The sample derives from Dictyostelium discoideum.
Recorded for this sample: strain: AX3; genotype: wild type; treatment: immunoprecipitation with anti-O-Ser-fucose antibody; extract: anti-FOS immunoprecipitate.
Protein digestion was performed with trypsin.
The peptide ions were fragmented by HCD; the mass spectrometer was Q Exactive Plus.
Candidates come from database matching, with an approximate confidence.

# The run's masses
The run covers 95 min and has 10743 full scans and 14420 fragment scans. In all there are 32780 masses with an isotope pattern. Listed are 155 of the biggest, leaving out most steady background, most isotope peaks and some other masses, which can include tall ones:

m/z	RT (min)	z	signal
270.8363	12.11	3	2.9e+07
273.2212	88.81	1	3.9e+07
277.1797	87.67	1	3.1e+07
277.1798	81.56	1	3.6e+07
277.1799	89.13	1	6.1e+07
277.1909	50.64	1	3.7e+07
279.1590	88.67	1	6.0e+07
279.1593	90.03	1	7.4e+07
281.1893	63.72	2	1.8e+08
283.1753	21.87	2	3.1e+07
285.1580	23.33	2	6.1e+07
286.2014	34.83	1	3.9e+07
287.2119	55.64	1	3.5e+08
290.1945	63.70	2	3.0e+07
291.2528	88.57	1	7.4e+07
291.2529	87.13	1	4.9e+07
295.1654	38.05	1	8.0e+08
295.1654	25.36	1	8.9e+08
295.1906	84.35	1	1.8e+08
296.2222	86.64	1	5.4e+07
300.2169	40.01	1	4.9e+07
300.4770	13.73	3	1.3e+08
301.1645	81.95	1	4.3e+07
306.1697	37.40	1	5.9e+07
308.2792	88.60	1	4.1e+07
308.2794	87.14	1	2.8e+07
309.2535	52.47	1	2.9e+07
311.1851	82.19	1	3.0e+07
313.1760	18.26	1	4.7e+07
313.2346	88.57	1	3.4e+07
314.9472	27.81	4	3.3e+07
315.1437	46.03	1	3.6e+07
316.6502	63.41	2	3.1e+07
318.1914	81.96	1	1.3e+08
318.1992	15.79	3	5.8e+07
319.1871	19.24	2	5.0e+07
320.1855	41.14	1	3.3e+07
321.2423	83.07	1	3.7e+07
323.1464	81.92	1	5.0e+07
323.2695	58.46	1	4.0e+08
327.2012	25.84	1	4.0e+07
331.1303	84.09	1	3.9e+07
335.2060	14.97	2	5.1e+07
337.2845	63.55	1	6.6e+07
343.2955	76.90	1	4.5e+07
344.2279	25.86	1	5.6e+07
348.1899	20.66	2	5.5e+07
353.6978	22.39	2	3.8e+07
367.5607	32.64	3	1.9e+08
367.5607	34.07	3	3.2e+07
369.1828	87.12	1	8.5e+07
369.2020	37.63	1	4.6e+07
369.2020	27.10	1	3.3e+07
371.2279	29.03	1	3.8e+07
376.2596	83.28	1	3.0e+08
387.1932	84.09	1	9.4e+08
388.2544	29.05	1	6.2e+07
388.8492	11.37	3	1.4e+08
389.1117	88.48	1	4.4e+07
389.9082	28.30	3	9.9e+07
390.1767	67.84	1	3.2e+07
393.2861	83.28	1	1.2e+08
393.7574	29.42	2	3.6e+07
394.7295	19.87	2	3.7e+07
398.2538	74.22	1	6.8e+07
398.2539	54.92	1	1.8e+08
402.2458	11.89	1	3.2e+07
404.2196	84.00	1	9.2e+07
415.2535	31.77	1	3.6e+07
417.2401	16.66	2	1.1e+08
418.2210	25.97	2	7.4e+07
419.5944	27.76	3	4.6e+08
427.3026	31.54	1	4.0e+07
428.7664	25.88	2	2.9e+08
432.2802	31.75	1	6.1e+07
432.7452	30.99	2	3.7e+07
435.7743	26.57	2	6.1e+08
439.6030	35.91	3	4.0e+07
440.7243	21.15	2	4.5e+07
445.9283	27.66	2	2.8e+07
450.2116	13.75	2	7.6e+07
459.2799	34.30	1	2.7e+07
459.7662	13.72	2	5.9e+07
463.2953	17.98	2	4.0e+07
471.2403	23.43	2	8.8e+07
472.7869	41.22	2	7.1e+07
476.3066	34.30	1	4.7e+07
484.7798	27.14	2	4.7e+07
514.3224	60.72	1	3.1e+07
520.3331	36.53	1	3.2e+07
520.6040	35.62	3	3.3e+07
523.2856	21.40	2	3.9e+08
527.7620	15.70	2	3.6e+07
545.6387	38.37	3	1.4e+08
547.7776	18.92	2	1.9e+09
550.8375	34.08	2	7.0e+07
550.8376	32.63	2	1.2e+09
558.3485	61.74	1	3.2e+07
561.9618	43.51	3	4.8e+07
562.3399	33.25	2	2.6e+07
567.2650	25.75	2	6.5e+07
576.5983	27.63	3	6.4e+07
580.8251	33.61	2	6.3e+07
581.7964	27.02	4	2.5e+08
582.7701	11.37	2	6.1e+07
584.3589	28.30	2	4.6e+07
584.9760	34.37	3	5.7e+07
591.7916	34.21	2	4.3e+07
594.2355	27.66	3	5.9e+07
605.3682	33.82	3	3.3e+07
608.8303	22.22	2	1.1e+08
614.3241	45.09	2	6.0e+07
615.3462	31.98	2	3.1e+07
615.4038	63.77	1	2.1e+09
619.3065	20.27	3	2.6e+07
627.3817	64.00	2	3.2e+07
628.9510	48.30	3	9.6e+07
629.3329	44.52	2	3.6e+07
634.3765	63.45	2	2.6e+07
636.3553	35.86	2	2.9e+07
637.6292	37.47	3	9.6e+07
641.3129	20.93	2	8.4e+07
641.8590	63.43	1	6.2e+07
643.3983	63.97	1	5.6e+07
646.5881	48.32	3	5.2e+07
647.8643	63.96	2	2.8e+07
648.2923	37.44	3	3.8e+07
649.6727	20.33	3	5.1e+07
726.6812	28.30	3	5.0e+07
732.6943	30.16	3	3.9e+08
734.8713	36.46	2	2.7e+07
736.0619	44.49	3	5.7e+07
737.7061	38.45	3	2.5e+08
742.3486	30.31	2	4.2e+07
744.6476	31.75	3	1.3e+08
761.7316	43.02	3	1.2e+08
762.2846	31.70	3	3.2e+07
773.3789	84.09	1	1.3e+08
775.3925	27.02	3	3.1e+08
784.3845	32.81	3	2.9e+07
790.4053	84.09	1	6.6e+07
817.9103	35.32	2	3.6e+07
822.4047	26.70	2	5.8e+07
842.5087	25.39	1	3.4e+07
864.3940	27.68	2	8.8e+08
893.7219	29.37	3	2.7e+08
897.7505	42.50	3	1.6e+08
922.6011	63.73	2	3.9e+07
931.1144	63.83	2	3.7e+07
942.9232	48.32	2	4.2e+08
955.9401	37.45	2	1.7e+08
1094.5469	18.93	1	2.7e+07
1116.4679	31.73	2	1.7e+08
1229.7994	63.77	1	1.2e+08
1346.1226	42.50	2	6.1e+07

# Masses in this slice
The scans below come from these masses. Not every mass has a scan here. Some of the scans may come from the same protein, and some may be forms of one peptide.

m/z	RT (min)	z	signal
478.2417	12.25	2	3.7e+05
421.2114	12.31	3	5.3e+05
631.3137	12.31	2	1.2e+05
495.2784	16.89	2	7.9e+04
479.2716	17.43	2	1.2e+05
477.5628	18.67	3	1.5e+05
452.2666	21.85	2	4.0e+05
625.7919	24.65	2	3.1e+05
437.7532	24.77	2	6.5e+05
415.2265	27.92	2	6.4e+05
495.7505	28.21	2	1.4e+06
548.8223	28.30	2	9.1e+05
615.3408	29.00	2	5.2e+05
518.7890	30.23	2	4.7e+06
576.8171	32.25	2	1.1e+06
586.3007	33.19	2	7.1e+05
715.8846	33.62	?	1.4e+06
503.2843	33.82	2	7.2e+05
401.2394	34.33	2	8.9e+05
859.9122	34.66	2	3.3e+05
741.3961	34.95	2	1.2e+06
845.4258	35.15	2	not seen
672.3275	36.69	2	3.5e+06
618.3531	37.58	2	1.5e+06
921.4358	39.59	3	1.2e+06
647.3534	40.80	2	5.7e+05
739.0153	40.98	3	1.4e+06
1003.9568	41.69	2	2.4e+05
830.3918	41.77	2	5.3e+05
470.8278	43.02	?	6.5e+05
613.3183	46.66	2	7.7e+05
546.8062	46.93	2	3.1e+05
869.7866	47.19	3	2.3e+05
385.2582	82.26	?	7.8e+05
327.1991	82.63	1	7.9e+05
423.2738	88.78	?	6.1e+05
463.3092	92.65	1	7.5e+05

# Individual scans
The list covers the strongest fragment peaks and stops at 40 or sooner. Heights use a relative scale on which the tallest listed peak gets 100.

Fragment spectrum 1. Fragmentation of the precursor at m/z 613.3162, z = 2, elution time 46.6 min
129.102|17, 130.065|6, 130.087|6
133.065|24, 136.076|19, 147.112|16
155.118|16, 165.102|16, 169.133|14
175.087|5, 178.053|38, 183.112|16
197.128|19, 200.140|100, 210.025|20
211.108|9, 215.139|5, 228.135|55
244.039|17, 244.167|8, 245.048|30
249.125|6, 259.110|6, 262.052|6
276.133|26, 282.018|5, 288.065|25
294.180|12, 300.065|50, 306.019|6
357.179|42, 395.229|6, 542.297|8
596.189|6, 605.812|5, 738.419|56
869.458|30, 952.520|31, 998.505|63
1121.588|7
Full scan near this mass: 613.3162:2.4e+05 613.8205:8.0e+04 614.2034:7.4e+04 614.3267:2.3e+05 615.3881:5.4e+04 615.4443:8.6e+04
Likeliest peptide: NLEMPVFTFK [0.99]
From: 26S proteasome non-ATPase regulatory subunit 1 (psmD1, Q54JM5)
Peak labels: {"147.112": "y1", "294.180": "y2", "395.229": "y3", "542.297": "y4", "738.419": "y6", "869.458": "y7", "998.505": "y8", "228.135": "b2", "357.179": "b3", "129.102": "y1-H2O", "130.087": "y1-NH3", "211.108": "b2-NH3", "200.140": "a2", "169.133": "int. PV-CO", "197.128": "int. PV", "249.125": "int. FT"}

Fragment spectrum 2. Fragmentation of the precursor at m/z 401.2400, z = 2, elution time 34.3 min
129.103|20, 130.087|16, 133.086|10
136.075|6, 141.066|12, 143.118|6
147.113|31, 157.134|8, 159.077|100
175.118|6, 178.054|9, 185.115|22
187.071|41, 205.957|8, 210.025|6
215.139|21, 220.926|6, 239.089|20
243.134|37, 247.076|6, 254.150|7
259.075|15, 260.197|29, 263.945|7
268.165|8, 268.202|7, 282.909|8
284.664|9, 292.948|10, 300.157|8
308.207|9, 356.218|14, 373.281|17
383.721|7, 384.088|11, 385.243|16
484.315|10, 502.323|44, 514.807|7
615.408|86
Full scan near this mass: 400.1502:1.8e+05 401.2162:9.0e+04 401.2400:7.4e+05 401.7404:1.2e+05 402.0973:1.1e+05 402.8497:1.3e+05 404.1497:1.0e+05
Likeliest peptide: DALEILK [0.95]
From: 26S proteasome non-ATPase regulatory subunit 1 (psmD1, Q54JM5) (or a close relative)
Peak labels: {"147.113": "y1", "260.197": "y2", "373.281": "y3", "502.323": "y4", "615.408": "y5", "308.207": "y5^2", "187.071": "b2", "300.157": "b3", "129.103": "y1-H2O", "130.087": "y1-NH3", "484.315": "y4-H2O", "159.077": "a2", "215.139": "int. LE-CO", "243.134": "int. LE", "356.218": "int. LEI"}

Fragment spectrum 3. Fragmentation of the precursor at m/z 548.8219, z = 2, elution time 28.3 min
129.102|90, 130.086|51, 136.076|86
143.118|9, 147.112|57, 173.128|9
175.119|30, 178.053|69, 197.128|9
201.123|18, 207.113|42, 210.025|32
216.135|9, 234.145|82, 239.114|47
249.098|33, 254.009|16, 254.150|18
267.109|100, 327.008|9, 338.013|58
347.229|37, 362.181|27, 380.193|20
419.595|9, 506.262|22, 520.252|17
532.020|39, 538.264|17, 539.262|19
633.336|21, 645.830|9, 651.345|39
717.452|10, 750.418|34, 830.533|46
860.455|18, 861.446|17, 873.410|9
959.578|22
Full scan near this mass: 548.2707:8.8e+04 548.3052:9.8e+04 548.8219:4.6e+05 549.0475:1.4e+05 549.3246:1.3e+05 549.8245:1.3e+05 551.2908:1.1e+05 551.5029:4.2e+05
Likeliest peptide: HELASLVLSK [0.99]
From: 26S proteasome non-ATPase regulatory subunit 1 (psmD1, Q54JM5)
Peak labels: {"147.112": "y1", "234.145": "y2", "347.229": "y3", "717.452": "y7", "830.533": "y8", "959.578": "y9", "267.109": "b2", "380.193": "b3", "538.264": "b5", "651.345": "b6", "750.418": "b7", "129.102": "y1-H2O", "130.086": "y1-NH3", "216.135": "y2-H2O", "249.098": "b2-H2O", "362.181": "b3-H2O", "520.252": "b5-H2O", "633.336": "b6-H2O", "239.114": "a2", "173.128": "int. SL-CO", "201.123": "int. SL"}

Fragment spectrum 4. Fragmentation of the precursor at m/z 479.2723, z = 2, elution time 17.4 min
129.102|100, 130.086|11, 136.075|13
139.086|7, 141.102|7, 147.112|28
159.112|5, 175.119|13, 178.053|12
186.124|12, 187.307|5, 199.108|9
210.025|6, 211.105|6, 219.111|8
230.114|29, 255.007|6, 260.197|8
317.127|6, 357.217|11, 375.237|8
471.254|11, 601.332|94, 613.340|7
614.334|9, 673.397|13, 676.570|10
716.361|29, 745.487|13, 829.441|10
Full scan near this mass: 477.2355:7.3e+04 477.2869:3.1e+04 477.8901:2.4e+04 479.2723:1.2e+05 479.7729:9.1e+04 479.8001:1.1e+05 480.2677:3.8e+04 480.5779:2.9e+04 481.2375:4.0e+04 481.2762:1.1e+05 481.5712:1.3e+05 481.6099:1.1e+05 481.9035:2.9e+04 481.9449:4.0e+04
Likeliest peptide: KIDPELSR [0.99]
From: Dynamin-like protein A (dlpA, Q55F94)
Peak labels: {"175.119": "y1", "375.237": "y3", "601.332": "y5", "716.361": "y6", "829.441": "y7", "357.217": "b3"}

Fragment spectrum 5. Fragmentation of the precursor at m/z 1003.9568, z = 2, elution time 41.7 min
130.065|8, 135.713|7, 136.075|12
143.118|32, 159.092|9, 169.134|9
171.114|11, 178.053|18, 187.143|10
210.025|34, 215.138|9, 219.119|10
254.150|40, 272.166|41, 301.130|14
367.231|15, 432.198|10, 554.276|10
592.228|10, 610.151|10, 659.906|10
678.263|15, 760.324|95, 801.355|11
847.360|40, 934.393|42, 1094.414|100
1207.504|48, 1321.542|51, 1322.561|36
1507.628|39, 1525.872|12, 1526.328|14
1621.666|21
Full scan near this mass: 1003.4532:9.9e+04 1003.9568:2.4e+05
Likeliest peptide: GLTINWNIC(+57.02)SSPAC(+57.02)C(+57.02)PR via the M+1 peak [0.99]
From: MRH domain-containing protein (DDB_G0275195, Q553Z2)
Peak labels: {"432.198": "y3", "592.228": "y4", "760.324": "y6", "847.360": "y7", "934.393": "y8", "1094.414": "y9", "1207.504": "y10", "1321.542": "y11", "1507.628": "y12", "1621.666": "y13", "171.114": "b2", "272.166": "b3", "254.150": "b3-H2O", "367.231": "b4-H2O", "143.118": "a2", "187.143": "int. LT-CO", "215.138": "int. LT", "301.130": "int. NW", "159.092": "imm W"}

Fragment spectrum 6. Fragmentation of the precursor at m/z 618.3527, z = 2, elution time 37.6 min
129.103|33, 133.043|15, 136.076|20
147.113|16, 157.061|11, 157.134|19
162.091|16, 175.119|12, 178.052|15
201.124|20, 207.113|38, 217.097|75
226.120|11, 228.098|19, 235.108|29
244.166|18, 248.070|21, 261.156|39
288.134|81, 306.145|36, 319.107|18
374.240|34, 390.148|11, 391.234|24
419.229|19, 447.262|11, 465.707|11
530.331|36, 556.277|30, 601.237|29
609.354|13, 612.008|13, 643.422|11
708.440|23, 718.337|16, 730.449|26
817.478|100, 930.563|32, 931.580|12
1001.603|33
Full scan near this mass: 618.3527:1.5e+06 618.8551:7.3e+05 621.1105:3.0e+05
Likeliest peptide: FSAISSLGVINK [0.99]
From: 26S proteasome non-ATPase regulatory subunit 1 (psmD1, Q54JM5)
Peak labels: {"147.113": "y1", "261.156": "y2", "374.240": "y3", "530.331": "y5", "643.422": "y6", "730.449": "y7", "817.478": "y8", "930.563": "y9", "1001.603": "y10", "235.108": "b2", "306.145": "b3", "419.229": "b4", "129.103": "y1-H2O", "217.097": "b2-H2O", "288.134": "b3-H2O", "207.113": "a2", "391.234": "a4", "609.354": "parent-H2O^2", "201.124": "int. IS"}

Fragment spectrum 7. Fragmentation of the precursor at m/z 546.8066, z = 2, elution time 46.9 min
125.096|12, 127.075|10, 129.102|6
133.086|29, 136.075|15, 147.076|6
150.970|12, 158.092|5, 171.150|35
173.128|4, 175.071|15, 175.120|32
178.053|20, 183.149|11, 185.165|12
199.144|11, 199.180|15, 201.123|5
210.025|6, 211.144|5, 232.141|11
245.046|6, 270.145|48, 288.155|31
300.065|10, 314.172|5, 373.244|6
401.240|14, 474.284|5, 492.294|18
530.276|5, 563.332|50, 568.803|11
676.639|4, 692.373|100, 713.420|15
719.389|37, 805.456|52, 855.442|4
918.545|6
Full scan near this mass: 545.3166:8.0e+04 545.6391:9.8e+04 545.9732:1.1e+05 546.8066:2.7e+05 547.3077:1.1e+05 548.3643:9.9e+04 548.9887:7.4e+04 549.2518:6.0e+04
Likeliest peptide: SSLIEAFIGR [0.99]
From: Dynamin-like protein A (dlpA, Q55F94)
Peak labels: {"175.120": "y1", "232.141": "y2", "492.294": "y4", "563.332": "y5", "692.373": "y6", "805.456": "y7", "918.545": "y8", "175.071": "b2", "288.155": "b3", "401.240": "b4", "530.276": "b5", "158.092": "y1-NH3", "474.284": "y4-H2O", "270.145": "b3-H2O", "147.076": "a2", "373.244": "a4", "173.128": "int. SL-CO", "201.123": "int. SL", "314.172": "int. IEA"}

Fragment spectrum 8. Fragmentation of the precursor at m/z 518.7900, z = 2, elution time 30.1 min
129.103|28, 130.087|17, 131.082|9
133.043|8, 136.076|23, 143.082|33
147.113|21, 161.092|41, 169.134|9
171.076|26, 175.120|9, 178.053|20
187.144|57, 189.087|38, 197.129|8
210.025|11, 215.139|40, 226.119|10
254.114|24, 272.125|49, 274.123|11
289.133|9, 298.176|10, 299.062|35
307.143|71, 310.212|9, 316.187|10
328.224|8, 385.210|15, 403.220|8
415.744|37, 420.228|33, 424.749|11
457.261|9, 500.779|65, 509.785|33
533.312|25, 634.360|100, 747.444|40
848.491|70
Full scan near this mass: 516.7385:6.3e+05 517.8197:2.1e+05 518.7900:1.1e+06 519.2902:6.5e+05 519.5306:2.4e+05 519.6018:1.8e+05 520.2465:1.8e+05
Likeliest peptide: STTITLLC(+57.02)K [0.99]
From: MRH domain-containing protein (DDB_G0275195, Q553Z2)
Peak labels: {"147.113": "y1", "307.143": "y2", "420.228": "y3", "533.312": "y4", "634.360": "y5", "747.444": "y6", "848.491": "y7", "424.749": "y7^2", "189.087": "b2", "403.220": "b4", "129.103": "y1-H2O", "130.087": "y1-NH3", "289.133": "y2-H2O", "415.744": "y7-H2O^2", "171.076": "b2-H2O", "272.125": "b3-H2O", "385.210": "b4-H2O", "161.092": "a2", "509.785": "parent-H2O^2", "187.144": "int. TI-CO", "197.129": "int. TI-H2O", "215.139": "int. TI", "274.123": "int. LC(+57.02)", "298.176": "int. TTI-H2O", "310.212": "int. ITL-H2O", "316.187": "int. TTI", "328.224": "int. ITL", "133.043": "imm C(cam)"}

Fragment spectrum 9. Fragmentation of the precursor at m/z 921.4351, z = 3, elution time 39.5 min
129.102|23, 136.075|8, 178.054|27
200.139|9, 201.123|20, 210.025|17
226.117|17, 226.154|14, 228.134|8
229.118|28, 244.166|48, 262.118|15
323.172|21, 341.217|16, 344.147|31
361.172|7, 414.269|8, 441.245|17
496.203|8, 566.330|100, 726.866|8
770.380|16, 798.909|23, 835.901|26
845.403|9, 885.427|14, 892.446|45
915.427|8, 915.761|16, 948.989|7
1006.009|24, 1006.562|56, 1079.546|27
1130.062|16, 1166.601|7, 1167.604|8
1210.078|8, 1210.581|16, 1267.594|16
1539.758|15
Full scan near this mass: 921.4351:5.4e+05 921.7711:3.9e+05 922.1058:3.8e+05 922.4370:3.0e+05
Likeliest peptide: IDDC(+57.02)TFNILMSGSAAC(+57.02)PTNKPPQPK [0.99]
From: MRH domain-containing protein (DDB_G0275195, Q553Z2)
Peak labels: {"244.166": "y2", "566.330": "y5", "1006.562": "y9", "1166.601": "y10", "726.866": "y14^2", "1539.758": "y15", "770.380": "y15^2", "835.901": "y16^2", "892.446": "y17^2", "948.989": "y18^2", "1006.009": "y19^2", "1079.546": "y20^2", "1130.062": "y21^2", "1210.078": "y22^2", "1267.594": "y23^2", "845.403": "y23^3", "229.118": "b2", "344.147": "b3", "129.102": "y1-H2O", "226.154": "y2-H2O", "201.123": "a2", "915.427": "parent-H2O^3", "915.761": "parent-NH3^3", "200.139": "int. NI-CO", "226.117": "int. PQ", "228.134": "int. NI", "262.118": "int. FN", "323.172": "int. PPQ", "341.217": "int. NIL", "441.245": "int. PTNK", "1167.604": "y10 M+1", "1210.581": "y22^2 M+1"}

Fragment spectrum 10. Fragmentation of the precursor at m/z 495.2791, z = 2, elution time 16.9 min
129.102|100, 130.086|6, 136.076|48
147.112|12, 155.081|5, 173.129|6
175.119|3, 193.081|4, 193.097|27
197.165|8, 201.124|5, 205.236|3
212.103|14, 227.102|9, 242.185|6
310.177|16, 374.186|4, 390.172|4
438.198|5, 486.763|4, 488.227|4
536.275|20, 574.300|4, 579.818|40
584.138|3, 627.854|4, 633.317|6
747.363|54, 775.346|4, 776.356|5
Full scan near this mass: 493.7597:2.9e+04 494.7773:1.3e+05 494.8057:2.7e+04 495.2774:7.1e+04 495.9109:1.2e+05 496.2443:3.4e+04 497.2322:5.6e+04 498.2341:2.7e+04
Likeliest peptide: KIPNPEYK via the M+1 peak [0.98]
From: Calreticulin (crtA, Q23858)
Peak labels: {"147.112": "y1", "310.177": "y2", "536.275": "y4", "747.363": "y6", "374.186": "y6^2", "242.185": "b2", "129.102": "y1-H2O", "130.086": "y1-NH3", "438.198": "int. PNPE", "136.076": "imm Y"}

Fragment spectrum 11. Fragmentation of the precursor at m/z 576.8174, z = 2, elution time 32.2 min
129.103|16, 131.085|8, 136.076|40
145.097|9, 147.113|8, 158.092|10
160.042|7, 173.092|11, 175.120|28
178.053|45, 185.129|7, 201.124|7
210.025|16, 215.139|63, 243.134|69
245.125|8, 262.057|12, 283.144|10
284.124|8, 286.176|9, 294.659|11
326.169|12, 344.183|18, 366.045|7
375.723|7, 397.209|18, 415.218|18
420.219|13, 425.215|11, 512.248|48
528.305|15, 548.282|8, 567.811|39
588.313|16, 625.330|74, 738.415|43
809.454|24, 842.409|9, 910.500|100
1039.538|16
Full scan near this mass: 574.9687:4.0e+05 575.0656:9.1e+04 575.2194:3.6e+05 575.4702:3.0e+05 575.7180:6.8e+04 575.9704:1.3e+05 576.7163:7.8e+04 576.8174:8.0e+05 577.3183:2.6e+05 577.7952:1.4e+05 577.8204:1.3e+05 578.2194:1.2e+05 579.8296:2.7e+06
Likeliest peptide: IETAILSYSR [0.99]
From: 26S proteasome non-ATPase regulatory subunit 1 (psmD1, Q54JM5)
Peak labels: {"175.120": "y1", "425.215": "y3", "512.248": "y4", "625.330": "y5", "738.415": "y6", "809.454": "y7", "910.500": "y8", "1039.538": "y9", "243.134": "b2", "344.183": "b3", "415.218": "b4", "528.305": "b5", "158.092": "y1-NH3", "245.125": "y2-NH3", "326.169": "b3-H2O", "397.209": "b4-H2O", "215.139": "a2", "567.811": "parent-H2O^2", "145.097": "int. TA-CO", "173.092": "int. TA", "185.129": "int. AI", "201.124": "int. LS", "286.176": "int. TAI", "136.076": "imm Y"}

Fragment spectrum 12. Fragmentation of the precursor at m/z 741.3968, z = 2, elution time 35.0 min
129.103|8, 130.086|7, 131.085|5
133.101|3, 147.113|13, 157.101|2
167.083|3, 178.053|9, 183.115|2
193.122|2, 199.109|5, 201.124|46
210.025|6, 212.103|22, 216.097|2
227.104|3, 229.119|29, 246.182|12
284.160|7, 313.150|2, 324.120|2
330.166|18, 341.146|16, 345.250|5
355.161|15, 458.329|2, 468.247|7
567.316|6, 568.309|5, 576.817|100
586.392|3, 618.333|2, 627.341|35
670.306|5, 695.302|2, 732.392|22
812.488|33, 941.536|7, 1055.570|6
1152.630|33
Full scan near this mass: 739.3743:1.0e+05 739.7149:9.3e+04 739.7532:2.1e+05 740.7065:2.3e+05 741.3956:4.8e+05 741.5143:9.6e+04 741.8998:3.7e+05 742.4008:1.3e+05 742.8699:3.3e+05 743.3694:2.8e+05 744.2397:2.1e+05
Likeliest peptide: DLTPNEPEQLVVK [0.99]
From: 26S proteasome non-ATPase regulatory subunit 1 (psmD1, Q54JM5)
Peak labels: {"147.113": "y1", "246.182": "y2", "345.250": "y3", "458.329": "y4", "586.392": "y5", "812.488": "y7", "941.536": "y8", "1055.570": "y9", "1152.630": "y10", "576.817": "y10^2", "627.341": "y11^2", "229.119": "b2", "330.166": "b3", "670.306": "b6", "129.103": "y1-H2O", "130.086": "y1-NH3", "568.309": "y10-NH3^2", "618.333": "y11-H2O^2", "201.124": "a2", "732.392": "parent-H2O^2", "199.109": "int. TP", "212.103": "int. PN", "227.104": "int. EP", "313.150": "int. TPN", "341.146": "int. PNE", "355.161": "int. PEQ", "468.247": "int. PEQL", "567.316": "int. PEQLV", "695.302": "int. PNEPEQ"}

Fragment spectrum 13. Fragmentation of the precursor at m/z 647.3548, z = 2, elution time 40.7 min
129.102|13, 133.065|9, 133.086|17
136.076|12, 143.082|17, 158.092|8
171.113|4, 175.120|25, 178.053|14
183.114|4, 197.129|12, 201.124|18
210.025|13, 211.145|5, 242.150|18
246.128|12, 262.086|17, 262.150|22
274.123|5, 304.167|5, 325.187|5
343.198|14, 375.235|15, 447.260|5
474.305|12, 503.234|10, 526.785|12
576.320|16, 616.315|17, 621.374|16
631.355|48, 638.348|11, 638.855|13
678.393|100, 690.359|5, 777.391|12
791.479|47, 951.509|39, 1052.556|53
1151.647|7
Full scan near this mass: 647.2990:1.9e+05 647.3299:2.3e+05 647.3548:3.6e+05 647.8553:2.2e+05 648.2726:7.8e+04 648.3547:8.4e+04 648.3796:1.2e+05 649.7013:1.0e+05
Likeliest peptide: AAVTC(+57.02)IGFVLSR [0.99]
From: 26S proteasome non-ATPase regulatory subunit 1 (psmD1, Q54JM5)
Peak labels: {"175.120": "y1", "262.150": "y2", "375.235": "y3", "474.305": "y4", "621.374": "y5", "678.393": "y6", "791.479": "y7", "951.509": "y8", "1052.556": "y9", "526.785": "y9^2", "576.320": "y10^2", "143.082": "b2", "242.150": "b3", "343.198": "b4", "503.234": "b5", "616.315": "b6", "158.092": "y1-NH3", "325.187": "b4-H2O", "638.348": "parent-H2O^2", "171.113": "int. AV", "183.114": "int. VT-H2O", "201.124": "int. VT", "246.128": "int. C(+57.02)I-CO", "262.086": "int. TC(+57.02)", "274.123": "int. C(+57.02)I", "304.167": "int. GFV", "447.260": "int. FVLS", "638.855": "parent-H2O^2 M+1"}

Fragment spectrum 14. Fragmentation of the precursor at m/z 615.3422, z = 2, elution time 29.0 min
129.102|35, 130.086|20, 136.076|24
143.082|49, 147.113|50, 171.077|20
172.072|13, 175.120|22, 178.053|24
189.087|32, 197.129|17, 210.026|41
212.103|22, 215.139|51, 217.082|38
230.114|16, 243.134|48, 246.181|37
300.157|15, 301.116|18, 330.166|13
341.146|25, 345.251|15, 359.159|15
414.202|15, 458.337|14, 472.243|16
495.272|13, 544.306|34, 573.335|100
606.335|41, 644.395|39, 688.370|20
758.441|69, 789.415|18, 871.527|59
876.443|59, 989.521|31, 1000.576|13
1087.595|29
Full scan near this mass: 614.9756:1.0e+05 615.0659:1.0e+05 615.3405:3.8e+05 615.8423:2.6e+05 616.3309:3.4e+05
Likeliest peptide: AASELNGELVVK [0.99]
From: Succinate--CoA ligase [GDP-forming] subunit beta, mitochondrial (scsB, Q869S7)
Peak labels: {"147.113": "y1", "246.181": "y2", "345.251": "y3", "458.337": "y4", "644.395": "y6", "758.441": "y7", "871.527": "y8", "1000.576": "y9", "1087.595": "y10", "544.306": "y10^2", "143.082": "b2", "230.114": "b3", "359.159": "b4", "472.243": "b5", "129.102": "y1-H2O", "130.086": "y1-NH3", "212.103": "b3-H2O", "341.146": "b4-H2O", "606.335": "parent-H2O^2", "172.072": "int. NG", "189.087": "int. SE-CO", "215.139": "int. EL-CO", "217.082": "int. SE", "243.134": "int. EL", "300.157": "int. GEL", "301.116": "int. NGE", "330.166": "int. SEL", "414.202": "int. ELNG"}

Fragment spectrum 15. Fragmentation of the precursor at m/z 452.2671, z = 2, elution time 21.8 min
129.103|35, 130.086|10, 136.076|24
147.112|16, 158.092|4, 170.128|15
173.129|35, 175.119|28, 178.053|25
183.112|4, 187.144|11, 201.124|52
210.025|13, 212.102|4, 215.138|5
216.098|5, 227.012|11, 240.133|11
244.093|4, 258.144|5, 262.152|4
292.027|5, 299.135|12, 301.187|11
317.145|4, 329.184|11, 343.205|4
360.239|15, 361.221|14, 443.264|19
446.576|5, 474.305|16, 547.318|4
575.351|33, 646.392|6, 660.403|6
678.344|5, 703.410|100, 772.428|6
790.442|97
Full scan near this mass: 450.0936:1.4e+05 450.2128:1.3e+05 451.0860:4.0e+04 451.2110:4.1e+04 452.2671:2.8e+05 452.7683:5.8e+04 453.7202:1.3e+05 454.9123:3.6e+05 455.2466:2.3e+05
Likeliest peptide: ISGATIVSR [0.99]
From: T-complex protein 1 subunit gamma (cct3, Q54TH8)
Peak labels: {"175.119": "y1", "262.152": "y2", "361.221": "y3", "474.305": "y4", "575.351": "y5", "646.392": "y6", "703.410": "y7", "790.442": "y8", "201.124": "b2", "258.144": "b3", "329.184": "b4", "158.092": "y1-NH3", "343.205": "y3-H2O", "772.428": "y8-H2O", "183.112": "b2-H2O", "240.133": "b3-H2O", "173.129": "a2", "301.187": "a4", "443.264": "parent-H2O^2", "187.144": "int. TI-CO", "215.138": "int. TI", "216.098": "int. SGA", "317.145": "int. SGAT"}

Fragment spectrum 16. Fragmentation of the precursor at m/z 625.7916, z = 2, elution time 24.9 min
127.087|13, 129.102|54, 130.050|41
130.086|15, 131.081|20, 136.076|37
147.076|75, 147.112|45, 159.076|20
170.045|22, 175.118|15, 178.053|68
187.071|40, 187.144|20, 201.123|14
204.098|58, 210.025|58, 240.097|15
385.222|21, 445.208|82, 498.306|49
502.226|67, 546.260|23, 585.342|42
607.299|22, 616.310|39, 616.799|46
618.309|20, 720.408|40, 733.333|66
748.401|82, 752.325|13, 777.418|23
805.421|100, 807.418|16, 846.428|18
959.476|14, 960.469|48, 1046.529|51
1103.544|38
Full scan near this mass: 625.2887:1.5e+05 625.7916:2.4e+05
Likeliest peptide: SAMNIDQDVEK via the M+1 peak [0.99]
From: 26S proteasome non-ATPase regulatory subunit 1 (psmD1, Q54JM5)
Peak labels: {"147.112": "y1", "618.309": "y5", "733.333": "y6", "846.428": "y7", "960.469": "y8", "546.260": "y9^2", "159.076": "b2", "129.102": "y1-H2O", "130.086": "y1-NH3", "131.081": "a2"}

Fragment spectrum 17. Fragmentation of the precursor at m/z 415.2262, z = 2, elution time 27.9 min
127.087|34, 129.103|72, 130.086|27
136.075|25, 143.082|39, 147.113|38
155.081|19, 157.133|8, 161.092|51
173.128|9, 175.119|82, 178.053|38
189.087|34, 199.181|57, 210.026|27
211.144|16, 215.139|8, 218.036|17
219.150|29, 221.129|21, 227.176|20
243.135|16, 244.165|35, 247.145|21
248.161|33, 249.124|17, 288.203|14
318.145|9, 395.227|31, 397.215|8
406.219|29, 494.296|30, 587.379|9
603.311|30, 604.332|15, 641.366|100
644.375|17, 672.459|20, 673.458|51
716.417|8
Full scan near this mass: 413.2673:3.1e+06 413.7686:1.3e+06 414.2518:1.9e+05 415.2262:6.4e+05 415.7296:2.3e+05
Likeliest peptide: STFVFTK [0.98]
From: Dynamin-like protein A (dlpA, Q55F94)
Peak labels: {"147.113": "y1", "248.161": "y2", "395.227": "y3", "494.296": "y4", "641.366": "y5", "189.087": "b2", "129.103": "y1-H2O", "130.086": "y1-NH3", "318.145": "b3-H2O", "161.092": "a2", "406.219": "parent-H2O^2"}

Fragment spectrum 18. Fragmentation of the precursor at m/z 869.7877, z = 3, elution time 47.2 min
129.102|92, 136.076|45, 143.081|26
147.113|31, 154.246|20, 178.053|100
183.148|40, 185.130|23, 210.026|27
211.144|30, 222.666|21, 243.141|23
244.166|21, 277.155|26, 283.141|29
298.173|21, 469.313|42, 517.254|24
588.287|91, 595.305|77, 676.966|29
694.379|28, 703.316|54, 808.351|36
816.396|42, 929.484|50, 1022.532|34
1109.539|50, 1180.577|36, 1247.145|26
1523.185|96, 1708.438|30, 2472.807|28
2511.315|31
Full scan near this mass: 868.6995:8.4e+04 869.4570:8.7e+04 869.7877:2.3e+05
Likeliest peptide: LKGGIPANFLDVGGSASEQAVTEAFK via the M+1 peak [0.90]
From: Succinate--CoA ligase [GDP-forming] subunit beta, mitochondrial (scsB, Q869S7)
Peak labels: {"147.113": "y1", "595.305": "y5", "694.379": "y6", "1022.532": "y9", "1109.539": "y10", "1180.577": "y11", "1247.145": "y25^2", "469.313": "b5", "129.102": "y1-H2O", "277.155": "y2-NH3", "283.141": "int. PAN"}

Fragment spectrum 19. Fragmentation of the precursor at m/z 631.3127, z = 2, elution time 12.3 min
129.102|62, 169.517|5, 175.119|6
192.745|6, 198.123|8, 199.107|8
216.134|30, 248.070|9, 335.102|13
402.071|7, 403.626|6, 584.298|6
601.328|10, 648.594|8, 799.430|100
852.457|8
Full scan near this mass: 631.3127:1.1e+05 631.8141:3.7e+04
Likeliest peptide: C(+57.02)SSKPTPTVER [0.99]
From: MRH domain-containing protein (DDB_G0275195, Q553Z2)
Peak labels: {"175.119": "y1", "601.328": "y5", "799.430": "y7", "248.070": "b2", "335.102": "b3", "584.298": "y5-NH3", "198.123": "int. SK-H2O", "199.107": "int. PT", "216.134": "int. SK"}

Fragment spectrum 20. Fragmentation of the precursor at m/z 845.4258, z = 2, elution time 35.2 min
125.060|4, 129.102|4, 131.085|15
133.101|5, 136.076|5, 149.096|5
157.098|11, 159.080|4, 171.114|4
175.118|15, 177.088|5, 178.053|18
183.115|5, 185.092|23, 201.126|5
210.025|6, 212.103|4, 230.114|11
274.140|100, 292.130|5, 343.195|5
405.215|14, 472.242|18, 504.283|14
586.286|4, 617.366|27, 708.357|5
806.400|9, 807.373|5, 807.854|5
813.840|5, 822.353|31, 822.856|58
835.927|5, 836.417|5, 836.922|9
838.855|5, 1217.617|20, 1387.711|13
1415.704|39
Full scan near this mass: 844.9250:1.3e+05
Likeliest peptide: AASLFC(+57.02)RPLSNPTPSA via the M+1 peak [0.90]
From: Dynamin-like protein A (dlpA, Q55F94)
Peak labels: {"177.088": "y2", "274.140": "y3", "472.242": "y5", "586.286": "y6", "230.114": "b3", "343.195": "b4", "806.400": "b7", "1217.617": "b11", "1415.704": "b13", "708.357": "b13^2", "159.080": "y2-H2O", "212.103": "b3-H2O", "1387.711": "a13", "835.927": "parent-H2O^2", "836.417": "parent-NH3^2", "157.098": "int. PS-CO", "185.092": "int. PS", "836.922": "parent-NH3^2 M+1"}

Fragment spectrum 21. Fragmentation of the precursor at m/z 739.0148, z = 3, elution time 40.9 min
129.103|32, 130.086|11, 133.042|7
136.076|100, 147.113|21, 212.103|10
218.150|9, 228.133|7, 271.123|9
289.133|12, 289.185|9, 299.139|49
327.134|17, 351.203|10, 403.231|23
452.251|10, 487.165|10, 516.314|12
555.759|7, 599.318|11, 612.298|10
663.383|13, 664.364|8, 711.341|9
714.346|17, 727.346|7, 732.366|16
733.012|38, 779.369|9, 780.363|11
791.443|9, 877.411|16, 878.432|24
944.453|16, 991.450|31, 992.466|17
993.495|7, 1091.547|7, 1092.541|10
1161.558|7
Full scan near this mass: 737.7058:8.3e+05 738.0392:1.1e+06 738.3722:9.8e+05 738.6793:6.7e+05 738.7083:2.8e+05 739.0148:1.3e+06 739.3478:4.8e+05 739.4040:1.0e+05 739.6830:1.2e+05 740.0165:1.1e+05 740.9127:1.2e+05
Likeliest peptide: YYC(+57.02)KPNLNGLNYDFTGFK via the M+1 peak [0.99]
From: MRH domain-containing protein (DDB_G0275195, Q553Z2)
Peak labels: {"147.113": "y1", "351.203": "y3", "452.251": "y4", "599.318": "y5", "714.346": "y6", "877.411": "y7", "991.450": "y8", "1161.558": "y10", "944.453": "y16^2", "327.134": "b2", "487.165": "b3", "555.759": "b9^2", "612.298": "b10^2", "129.103": "y1-H2O", "130.086": "y1-NH3", "299.139": "a2", "733.012": "parent-NH3^3", "212.103": "int. PN", "228.133": "int. NL", "289.133": "int. C(+57.02)K", "133.042": "imm C(cam)", "136.076": "imm Y"}

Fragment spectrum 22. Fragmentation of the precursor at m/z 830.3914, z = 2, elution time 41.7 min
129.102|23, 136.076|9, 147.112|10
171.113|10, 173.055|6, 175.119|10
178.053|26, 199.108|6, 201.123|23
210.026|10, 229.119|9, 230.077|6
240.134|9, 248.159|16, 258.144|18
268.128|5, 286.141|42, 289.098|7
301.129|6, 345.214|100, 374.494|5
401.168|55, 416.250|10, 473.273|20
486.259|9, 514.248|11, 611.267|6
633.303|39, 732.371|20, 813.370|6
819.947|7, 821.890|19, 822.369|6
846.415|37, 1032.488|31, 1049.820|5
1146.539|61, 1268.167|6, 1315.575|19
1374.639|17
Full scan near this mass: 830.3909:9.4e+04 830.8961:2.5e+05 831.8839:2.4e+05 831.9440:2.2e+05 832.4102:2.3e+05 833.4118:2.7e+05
Likeliest peptide: DGIDINWNVC(+57.02)GAPTK [0.99]
From: MRH domain-containing protein (DDB_G0275195, Q553Z2)
Peak labels: {"147.112": "y1", "248.159": "y2", "345.214": "y3", "416.250": "y4", "473.273": "y5", "633.303": "y6", "732.371": "y7", "846.415": "y8", "1032.488": "y9", "1146.539": "y10", "1374.639": "y12", "173.055": "b2", "286.141": "b3", "401.168": "b4", "514.248": "b5", "1315.575": "b12", "129.102": "y1-H2O", "268.128": "b3-H2O", "611.267": "b6-NH3", "258.144": "a3", "486.259": "a5", "821.890": "parent-NH3^2", "171.113": "int. GI", "199.108": "int. PT", "201.123": "int. ID-CO", "229.119": "int. ID", "289.098": "int. C(+57.02)GA", "301.129": "int. NW"}

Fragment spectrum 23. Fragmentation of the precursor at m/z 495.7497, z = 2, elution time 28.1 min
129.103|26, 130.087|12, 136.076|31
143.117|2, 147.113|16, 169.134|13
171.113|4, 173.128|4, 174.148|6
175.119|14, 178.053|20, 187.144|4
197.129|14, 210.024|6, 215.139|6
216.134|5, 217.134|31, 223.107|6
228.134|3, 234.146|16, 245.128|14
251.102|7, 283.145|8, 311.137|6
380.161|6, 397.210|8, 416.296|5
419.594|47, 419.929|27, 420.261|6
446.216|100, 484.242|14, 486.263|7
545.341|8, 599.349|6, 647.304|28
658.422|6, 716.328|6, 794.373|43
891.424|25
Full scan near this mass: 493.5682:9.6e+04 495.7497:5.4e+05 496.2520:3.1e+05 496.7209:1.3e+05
Likeliest peptide: VPFYSYSK [0.99]
From: MRH domain-containing protein (DDB_G0275195, Q553Z2)
Peak labels: {"147.113": "y1", "234.146": "y2", "397.210": "y3", "484.242": "y4", "647.304": "y5", "794.373": "y6", "891.424": "y7", "446.216": "y7^2", "197.129": "b2", "129.103": "y1-H2O", "130.087": "y1-NH3", "216.134": "y2-H2O", "169.134": "a2", "217.134": "int. PF-CO", "223.107": "int. YS-CO", "245.128": "int. PF", "251.102": "int. YS", "283.145": "int. FY-CO", "311.137": "int. FY", "136.076": "imm Y"}

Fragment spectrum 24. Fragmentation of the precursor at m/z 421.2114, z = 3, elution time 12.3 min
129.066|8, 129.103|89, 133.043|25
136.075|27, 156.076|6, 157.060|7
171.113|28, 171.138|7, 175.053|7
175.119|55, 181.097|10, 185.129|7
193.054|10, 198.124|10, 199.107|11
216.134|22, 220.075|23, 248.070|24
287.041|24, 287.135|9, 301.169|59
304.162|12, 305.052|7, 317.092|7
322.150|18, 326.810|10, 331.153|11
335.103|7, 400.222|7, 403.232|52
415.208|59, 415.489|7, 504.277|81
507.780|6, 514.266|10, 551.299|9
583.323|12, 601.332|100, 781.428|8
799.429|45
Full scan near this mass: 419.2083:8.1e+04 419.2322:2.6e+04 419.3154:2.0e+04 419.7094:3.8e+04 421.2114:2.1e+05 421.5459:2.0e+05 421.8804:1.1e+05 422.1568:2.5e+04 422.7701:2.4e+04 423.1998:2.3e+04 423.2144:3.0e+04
The same neutral mass as scan 19, in a different charge state and at about the same time. Recurring here: that scan's b2, b3, y1, y5 and y7.
Likeliest peptide: C(+57.02)SSKPTPTVER [0.99]
From: MRH domain-containing protein (DDB_G0275195, Q553Z2)
Peak labels: {"175.119": "y1", "304.162": "y2", "403.232": "y3", "504.277": "y4", "601.332": "y5", "301.169": "y5^2", "799.429": "y7", "400.222": "y7^2", "507.780": "y9^2", "551.299": "y10^2", "248.070": "b2", "335.103": "b3", "331.153": "b6^2", "287.135": "y2-NH3", "583.323": "y5-H2O", "781.428": "y7-H2O", "317.092": "b3-H2O", "322.150": "b6-H2O^2", "133.043": "a1", "220.075": "a2", "415.208": "parent-H2O^3", "171.113": "int. PT-CO", "181.097": "int. PT-H2O", "198.124": "int. SK-H2O", "199.107": "int. PT", "216.134": "int. SK"}

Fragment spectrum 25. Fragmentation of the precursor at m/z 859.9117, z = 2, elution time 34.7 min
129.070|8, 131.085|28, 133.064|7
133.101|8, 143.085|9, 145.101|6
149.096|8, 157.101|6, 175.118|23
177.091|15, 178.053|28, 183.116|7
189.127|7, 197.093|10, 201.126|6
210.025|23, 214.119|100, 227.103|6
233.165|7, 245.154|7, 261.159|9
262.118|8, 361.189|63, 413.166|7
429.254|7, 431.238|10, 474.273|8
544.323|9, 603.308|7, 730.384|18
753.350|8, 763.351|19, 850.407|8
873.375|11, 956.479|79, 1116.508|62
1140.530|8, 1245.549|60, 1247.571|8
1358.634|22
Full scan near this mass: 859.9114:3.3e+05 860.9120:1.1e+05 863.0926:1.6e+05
Likeliest peptide: VNFIEC(+57.02)PEGEIQQR [0.99]
From: RuvB-like helicase 2 (rvb2, Q54UW5)
Peak labels: {"175.118": "y1", "431.238": "y3", "544.323": "y4", "730.384": "y6", "956.479": "y8", "1116.508": "y9", "1245.549": "y10", "1358.634": "y11", "753.350": "y12^2", "214.119": "b2", "361.189": "b3", "474.273": "b4", "603.308": "b5", "763.351": "b6", "197.093": "b2-NH3", "227.103": "int. PE", "233.165": "int. FI-CO", "261.159": "int. FI", "262.118": "int. NF", "413.166": "int. PEGE"}

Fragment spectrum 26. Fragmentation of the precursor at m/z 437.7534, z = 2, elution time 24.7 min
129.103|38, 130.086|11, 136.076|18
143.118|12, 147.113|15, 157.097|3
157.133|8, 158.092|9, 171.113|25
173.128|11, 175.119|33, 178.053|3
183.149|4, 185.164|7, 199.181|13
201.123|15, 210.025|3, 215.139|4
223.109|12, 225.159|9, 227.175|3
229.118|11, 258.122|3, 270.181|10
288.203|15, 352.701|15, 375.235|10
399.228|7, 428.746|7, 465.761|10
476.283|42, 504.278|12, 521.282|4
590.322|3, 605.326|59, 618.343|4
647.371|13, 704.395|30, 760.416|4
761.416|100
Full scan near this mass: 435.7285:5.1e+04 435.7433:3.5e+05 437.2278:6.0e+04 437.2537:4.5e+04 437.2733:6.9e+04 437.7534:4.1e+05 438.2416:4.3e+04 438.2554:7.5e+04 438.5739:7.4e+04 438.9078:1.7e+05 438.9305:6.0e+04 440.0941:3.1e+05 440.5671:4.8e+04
Likeliest peptide: IGVETSLR [0.99]
From: RuvB-like helicase 2 (rvb2, Q54UW5)
Peak labels: {"175.119": "y1", "288.203": "y2", "375.235": "y3", "476.283": "y4", "605.326": "y5", "704.395": "y6", "352.701": "y6^2", "761.416": "y7", "171.113": "b2", "270.181": "b3", "399.228": "b4", "158.092": "y1-NH3", "143.118": "a2", "428.746": "parent-H2O^2", "129.103": "int. GV-CO", "157.097": "int. GV", "173.128": "int. SL-CO", "201.123": "int. SL", "229.118": "int. VE"}

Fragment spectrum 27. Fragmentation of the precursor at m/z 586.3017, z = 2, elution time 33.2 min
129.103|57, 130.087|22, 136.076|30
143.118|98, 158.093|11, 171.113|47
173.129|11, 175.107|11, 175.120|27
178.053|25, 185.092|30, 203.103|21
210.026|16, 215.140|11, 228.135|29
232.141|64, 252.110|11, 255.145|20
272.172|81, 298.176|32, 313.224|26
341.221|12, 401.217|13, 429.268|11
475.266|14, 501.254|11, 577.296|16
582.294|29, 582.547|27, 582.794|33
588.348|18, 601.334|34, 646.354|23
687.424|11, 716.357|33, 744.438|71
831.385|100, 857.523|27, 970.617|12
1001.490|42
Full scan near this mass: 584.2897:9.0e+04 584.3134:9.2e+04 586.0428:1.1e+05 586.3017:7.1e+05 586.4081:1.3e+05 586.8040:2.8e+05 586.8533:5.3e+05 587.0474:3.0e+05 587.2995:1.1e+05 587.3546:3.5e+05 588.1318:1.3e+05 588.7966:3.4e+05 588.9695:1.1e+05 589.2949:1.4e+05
Likeliest peptide: GLGIDDSLEPR [0.99]
From: RuvB-like helicase 2 (rvb2, Q54UW5)
Peak labels: {"175.120": "y1", "272.172": "y2", "401.217": "y3", "601.334": "y5", "716.357": "y6", "831.385": "y7", "1001.490": "y9", "501.254": "y9^2", "171.113": "b2", "228.135": "b3", "341.221": "b4", "158.093": "y1-NH3", "255.145": "y2-NH3", "143.118": "a2", "313.224": "a4", "577.296": "parent-H2O^2"}
Probably mixed in: TTLLGVLKDGR (2+), giving b2 203.103, y2 232.141, b4 429.268, y4 475.266, y5 588.348, y7 744.438, y8 857.523

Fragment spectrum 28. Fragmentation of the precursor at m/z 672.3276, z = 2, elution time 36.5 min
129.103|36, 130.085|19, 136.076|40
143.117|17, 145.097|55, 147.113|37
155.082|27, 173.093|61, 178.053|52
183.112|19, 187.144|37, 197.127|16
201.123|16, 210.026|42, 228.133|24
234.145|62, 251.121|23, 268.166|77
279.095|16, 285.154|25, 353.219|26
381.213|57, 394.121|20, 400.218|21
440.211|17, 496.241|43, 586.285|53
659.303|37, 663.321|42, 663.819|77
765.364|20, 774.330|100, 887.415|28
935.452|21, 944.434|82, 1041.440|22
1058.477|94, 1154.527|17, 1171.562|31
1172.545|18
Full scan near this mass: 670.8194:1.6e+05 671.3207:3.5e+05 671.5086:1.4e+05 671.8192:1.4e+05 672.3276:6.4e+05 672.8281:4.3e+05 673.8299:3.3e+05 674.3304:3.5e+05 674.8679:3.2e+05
Likeliest peptide: ATLNGLDYDFSK [0.99]
From: MRH domain-containing protein (DDB_G0275195, Q553Z2)
Peak labels: {"147.113": "y1", "234.145": "y2", "381.213": "y3", "496.241": "y4", "659.303": "y5", "774.330": "y6", "887.415": "y7", "944.434": "y8", "1058.477": "y9", "1171.562": "y10", "586.285": "y10^2", "173.093": "b2", "400.218": "b4", "129.103": "y1-H2O", "130.085": "y1-NH3", "1154.527": "y10-NH3", "155.082": "b2-H2O", "268.166": "b3-H2O", "440.211": "b5-NH3", "145.097": "a2", "663.321": "parent-H2O^2", "663.819": "parent-NH3^2", "228.133": "int. LN", "285.154": "int. LNG", "394.121": "int. DYD", "136.076": "imm Y"}

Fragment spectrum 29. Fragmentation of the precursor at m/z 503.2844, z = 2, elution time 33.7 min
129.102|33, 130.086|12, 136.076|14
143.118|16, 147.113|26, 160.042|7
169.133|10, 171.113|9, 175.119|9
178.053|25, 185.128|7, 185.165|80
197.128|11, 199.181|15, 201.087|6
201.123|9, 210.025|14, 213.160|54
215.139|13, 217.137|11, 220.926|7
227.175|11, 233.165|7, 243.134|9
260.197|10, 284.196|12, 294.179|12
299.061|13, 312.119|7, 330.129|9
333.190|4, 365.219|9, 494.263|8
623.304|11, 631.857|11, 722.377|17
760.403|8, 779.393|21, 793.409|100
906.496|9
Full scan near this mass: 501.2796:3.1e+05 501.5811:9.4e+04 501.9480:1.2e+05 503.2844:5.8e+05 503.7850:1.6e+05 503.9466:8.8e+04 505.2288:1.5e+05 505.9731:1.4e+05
Likeliest peptide: VLAVEEAFK [0.99]
From: Cytochrome c oxidase subunit 3 (cox3, O21049)
Peak labels: {"147.113": "y1", "294.179": "y2", "365.219": "y3", "494.263": "y4", "623.304": "y5", "722.377": "y6", "793.409": "y7", "906.496": "y8", "213.160": "b2", "284.196": "b3", "129.102": "y1-H2O", "130.086": "y1-NH3", "185.165": "a2", "143.118": "int. AV-CO", "171.113": "int. AV", "185.128": "int. LA", "201.087": "int. EA", "312.119": "int. EEA-H2O", "330.129": "int. EEA"}

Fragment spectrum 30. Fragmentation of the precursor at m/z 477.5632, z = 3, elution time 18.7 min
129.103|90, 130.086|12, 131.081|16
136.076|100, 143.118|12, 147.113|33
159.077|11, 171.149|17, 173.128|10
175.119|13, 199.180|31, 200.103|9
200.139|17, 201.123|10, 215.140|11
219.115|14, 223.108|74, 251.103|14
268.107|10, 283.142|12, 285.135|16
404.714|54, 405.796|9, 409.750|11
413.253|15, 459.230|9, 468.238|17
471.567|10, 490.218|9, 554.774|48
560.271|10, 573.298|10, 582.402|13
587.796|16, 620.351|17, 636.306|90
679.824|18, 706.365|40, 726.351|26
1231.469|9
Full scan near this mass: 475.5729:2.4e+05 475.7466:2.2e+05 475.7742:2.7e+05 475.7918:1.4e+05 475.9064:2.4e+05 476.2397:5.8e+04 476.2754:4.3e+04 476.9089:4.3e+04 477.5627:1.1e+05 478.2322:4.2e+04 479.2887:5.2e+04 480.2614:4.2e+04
Likeliest peptide: ASYSEANRFQEK via the M+1 peak [0.90]
From: Dynamin-like protein A (dlpA, Q55F94)
Peak labels: {"147.113": "y1", "554.774": "y9^2", "636.306": "y10^2", "679.824": "y11^2", "159.077": "b2", "129.103": "y1-H2O", "130.086": "y1-NH3", "131.081": "a2", "136.076": "imm Y"}

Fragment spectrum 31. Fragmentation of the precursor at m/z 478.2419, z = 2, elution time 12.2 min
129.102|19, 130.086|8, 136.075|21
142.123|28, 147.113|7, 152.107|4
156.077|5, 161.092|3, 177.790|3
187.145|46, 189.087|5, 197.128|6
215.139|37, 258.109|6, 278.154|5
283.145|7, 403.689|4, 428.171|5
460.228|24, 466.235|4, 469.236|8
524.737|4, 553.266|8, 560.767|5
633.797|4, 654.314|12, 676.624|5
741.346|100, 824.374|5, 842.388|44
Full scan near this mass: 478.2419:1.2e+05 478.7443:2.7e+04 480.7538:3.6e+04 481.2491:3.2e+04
Likeliest peptide: ITSTSSTMK [0.99]
From: MRH domain-containing protein (DDB_G0275195, Q553Z2)
Peak labels: {"147.113": "y1", "278.154": "y2", "466.235": "y4", "553.266": "y5", "654.314": "y6", "741.346": "y7", "842.388": "y8", "215.139": "b2", "129.102": "y1-H2O", "130.086": "y1-NH3", "197.128": "b2-H2O", "187.145": "a2", "469.236": "parent-H2O^2", "161.092": "int. TS-CO", "189.087": "int. TS"}

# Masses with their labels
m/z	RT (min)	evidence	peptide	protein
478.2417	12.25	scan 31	ITSTSSTMK	MRH domain-containing protein (Q553Z2)
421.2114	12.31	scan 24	C(+57.02)SSKPTPTVER	MRH domain-containing protein (Q553Z2)
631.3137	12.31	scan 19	C(+57.02)SSKPTPTVER	MRH domain-containing protein (Q553Z2)
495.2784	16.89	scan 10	KIPNPEYK via the M+1 peak	crtA
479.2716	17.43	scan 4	KIDPELSR	dlpA
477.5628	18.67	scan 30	ASYSEANRFQEK via the M+1 peak	dlpA
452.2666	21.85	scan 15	ISGATIVSR	cct3
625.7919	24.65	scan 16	SAMNIDQDVEK via the M+1 peak	psmD1
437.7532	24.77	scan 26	IGVETSLR	rvb2
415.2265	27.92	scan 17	STFVFTK	dlpA
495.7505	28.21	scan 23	VPFYSYSK	MRH domain-containing protein (Q553Z2)
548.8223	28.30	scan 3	HELASLVLSK	psmD1
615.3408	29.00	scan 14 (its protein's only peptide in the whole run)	AASELNGELVVK	scsB (rests on one peptide)
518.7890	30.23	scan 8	STTITLLC(+57.02)K	MRH domain-containing protein (Q553Z2)
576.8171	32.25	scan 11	IETAILSYSR	psmD1
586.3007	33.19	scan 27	GLGIDDSLEPR	rvb2
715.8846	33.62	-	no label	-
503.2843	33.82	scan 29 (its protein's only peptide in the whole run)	VLAVEEAFK	cox3 (rests on one peptide)
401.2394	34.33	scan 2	DALEILK	psmD1 (or a close relative)
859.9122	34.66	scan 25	VNFIEC(+57.02)PEGEIQQR	rvb2
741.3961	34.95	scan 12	DLTPNEPEQLVVK	psmD1
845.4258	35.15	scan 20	AASLFC(+57.02)RPLSNPTPSA via the M+1 peak	dlpA
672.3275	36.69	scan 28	ATLNGLDYDFSK	MRH domain-containing protein (Q553Z2)
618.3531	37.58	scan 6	FSAISSLGVINK	psmD1
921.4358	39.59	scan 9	IDDC(+57.02)TFNILMSGSAAC(+57.02)PTNKPPQPK	MRH domain-containing protein (Q553Z2)
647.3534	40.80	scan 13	AAVTC(+57.02)IGFVLSR	psmD1
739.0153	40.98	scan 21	YYC(+57.02)KPNLNGLNYDFTGFK via the M+1 peak	MRH domain-containing protein (Q553Z2)
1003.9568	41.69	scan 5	GLTINWNIC(+57.02)SSPAC(+57.02)C(+57.02)PR via the M+1 peak	MRH domain-containing protein (Q553Z2)
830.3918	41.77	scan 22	DGIDINWNVC(+57.02)GAPTK	MRH domain-containing protein (Q553Z2)
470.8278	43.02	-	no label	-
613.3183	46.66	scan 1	NLEMPVFTFK	psmD1
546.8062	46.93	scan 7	SSLIEAFIGR	dlpA
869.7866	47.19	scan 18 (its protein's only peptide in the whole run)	LKGGIPANFLDVGGSASEQAVTEAFK via the M+1 peak	scsB (rests on one peptide)
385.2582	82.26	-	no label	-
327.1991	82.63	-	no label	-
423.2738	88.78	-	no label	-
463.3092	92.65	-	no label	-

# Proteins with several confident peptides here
- Scans 1, 2, 3, 6, 11, 12, 13 and 16: 8 peptides of 26S proteasome non-ATPase regulatory subunit 1 (psmD1, Q54JM5). These scans cover residues 60-69, 392-403, 606-617, 656-662, 783-792, 817-826, 835-845 and 916-928 of its 975 residues. 1 of the peptides could also come from a close relative.
- Scans 4, 7, 17, 20 and 30: 5 peptides of Dynamin-like protein A (dlpA, Q55F94). These scans cover residues 208-217, 367-381, 420-431 and 865-880 of its 880 residues.
- Scans 5, 8, 9, 19, 21, 22, 23, 24, 28 and 31: 9 peptides of MRH domain-containing protein (DDB_G0275195, Q553Z2). These scans cover residues 33-44, 185-207, 241-249, 265-275, 279-303, 307-324, 335-351 and 404-412 of its 1213 residues.
- Scans 14 and 18: 2 peptides of Succinate--CoA ligase [GDP-forming] subunit beta, mitochondrial (scsB, Q869S7). These scans cover residues 60-71 and 311-336 of its 420 residues.
- Scans 25, 26 and 27: 3 peptides of RuvB-like helicase 2 (rvb2, Q54UW5). These scans cover residues 26-36, 218-231 and 389-396 of its 469 residues.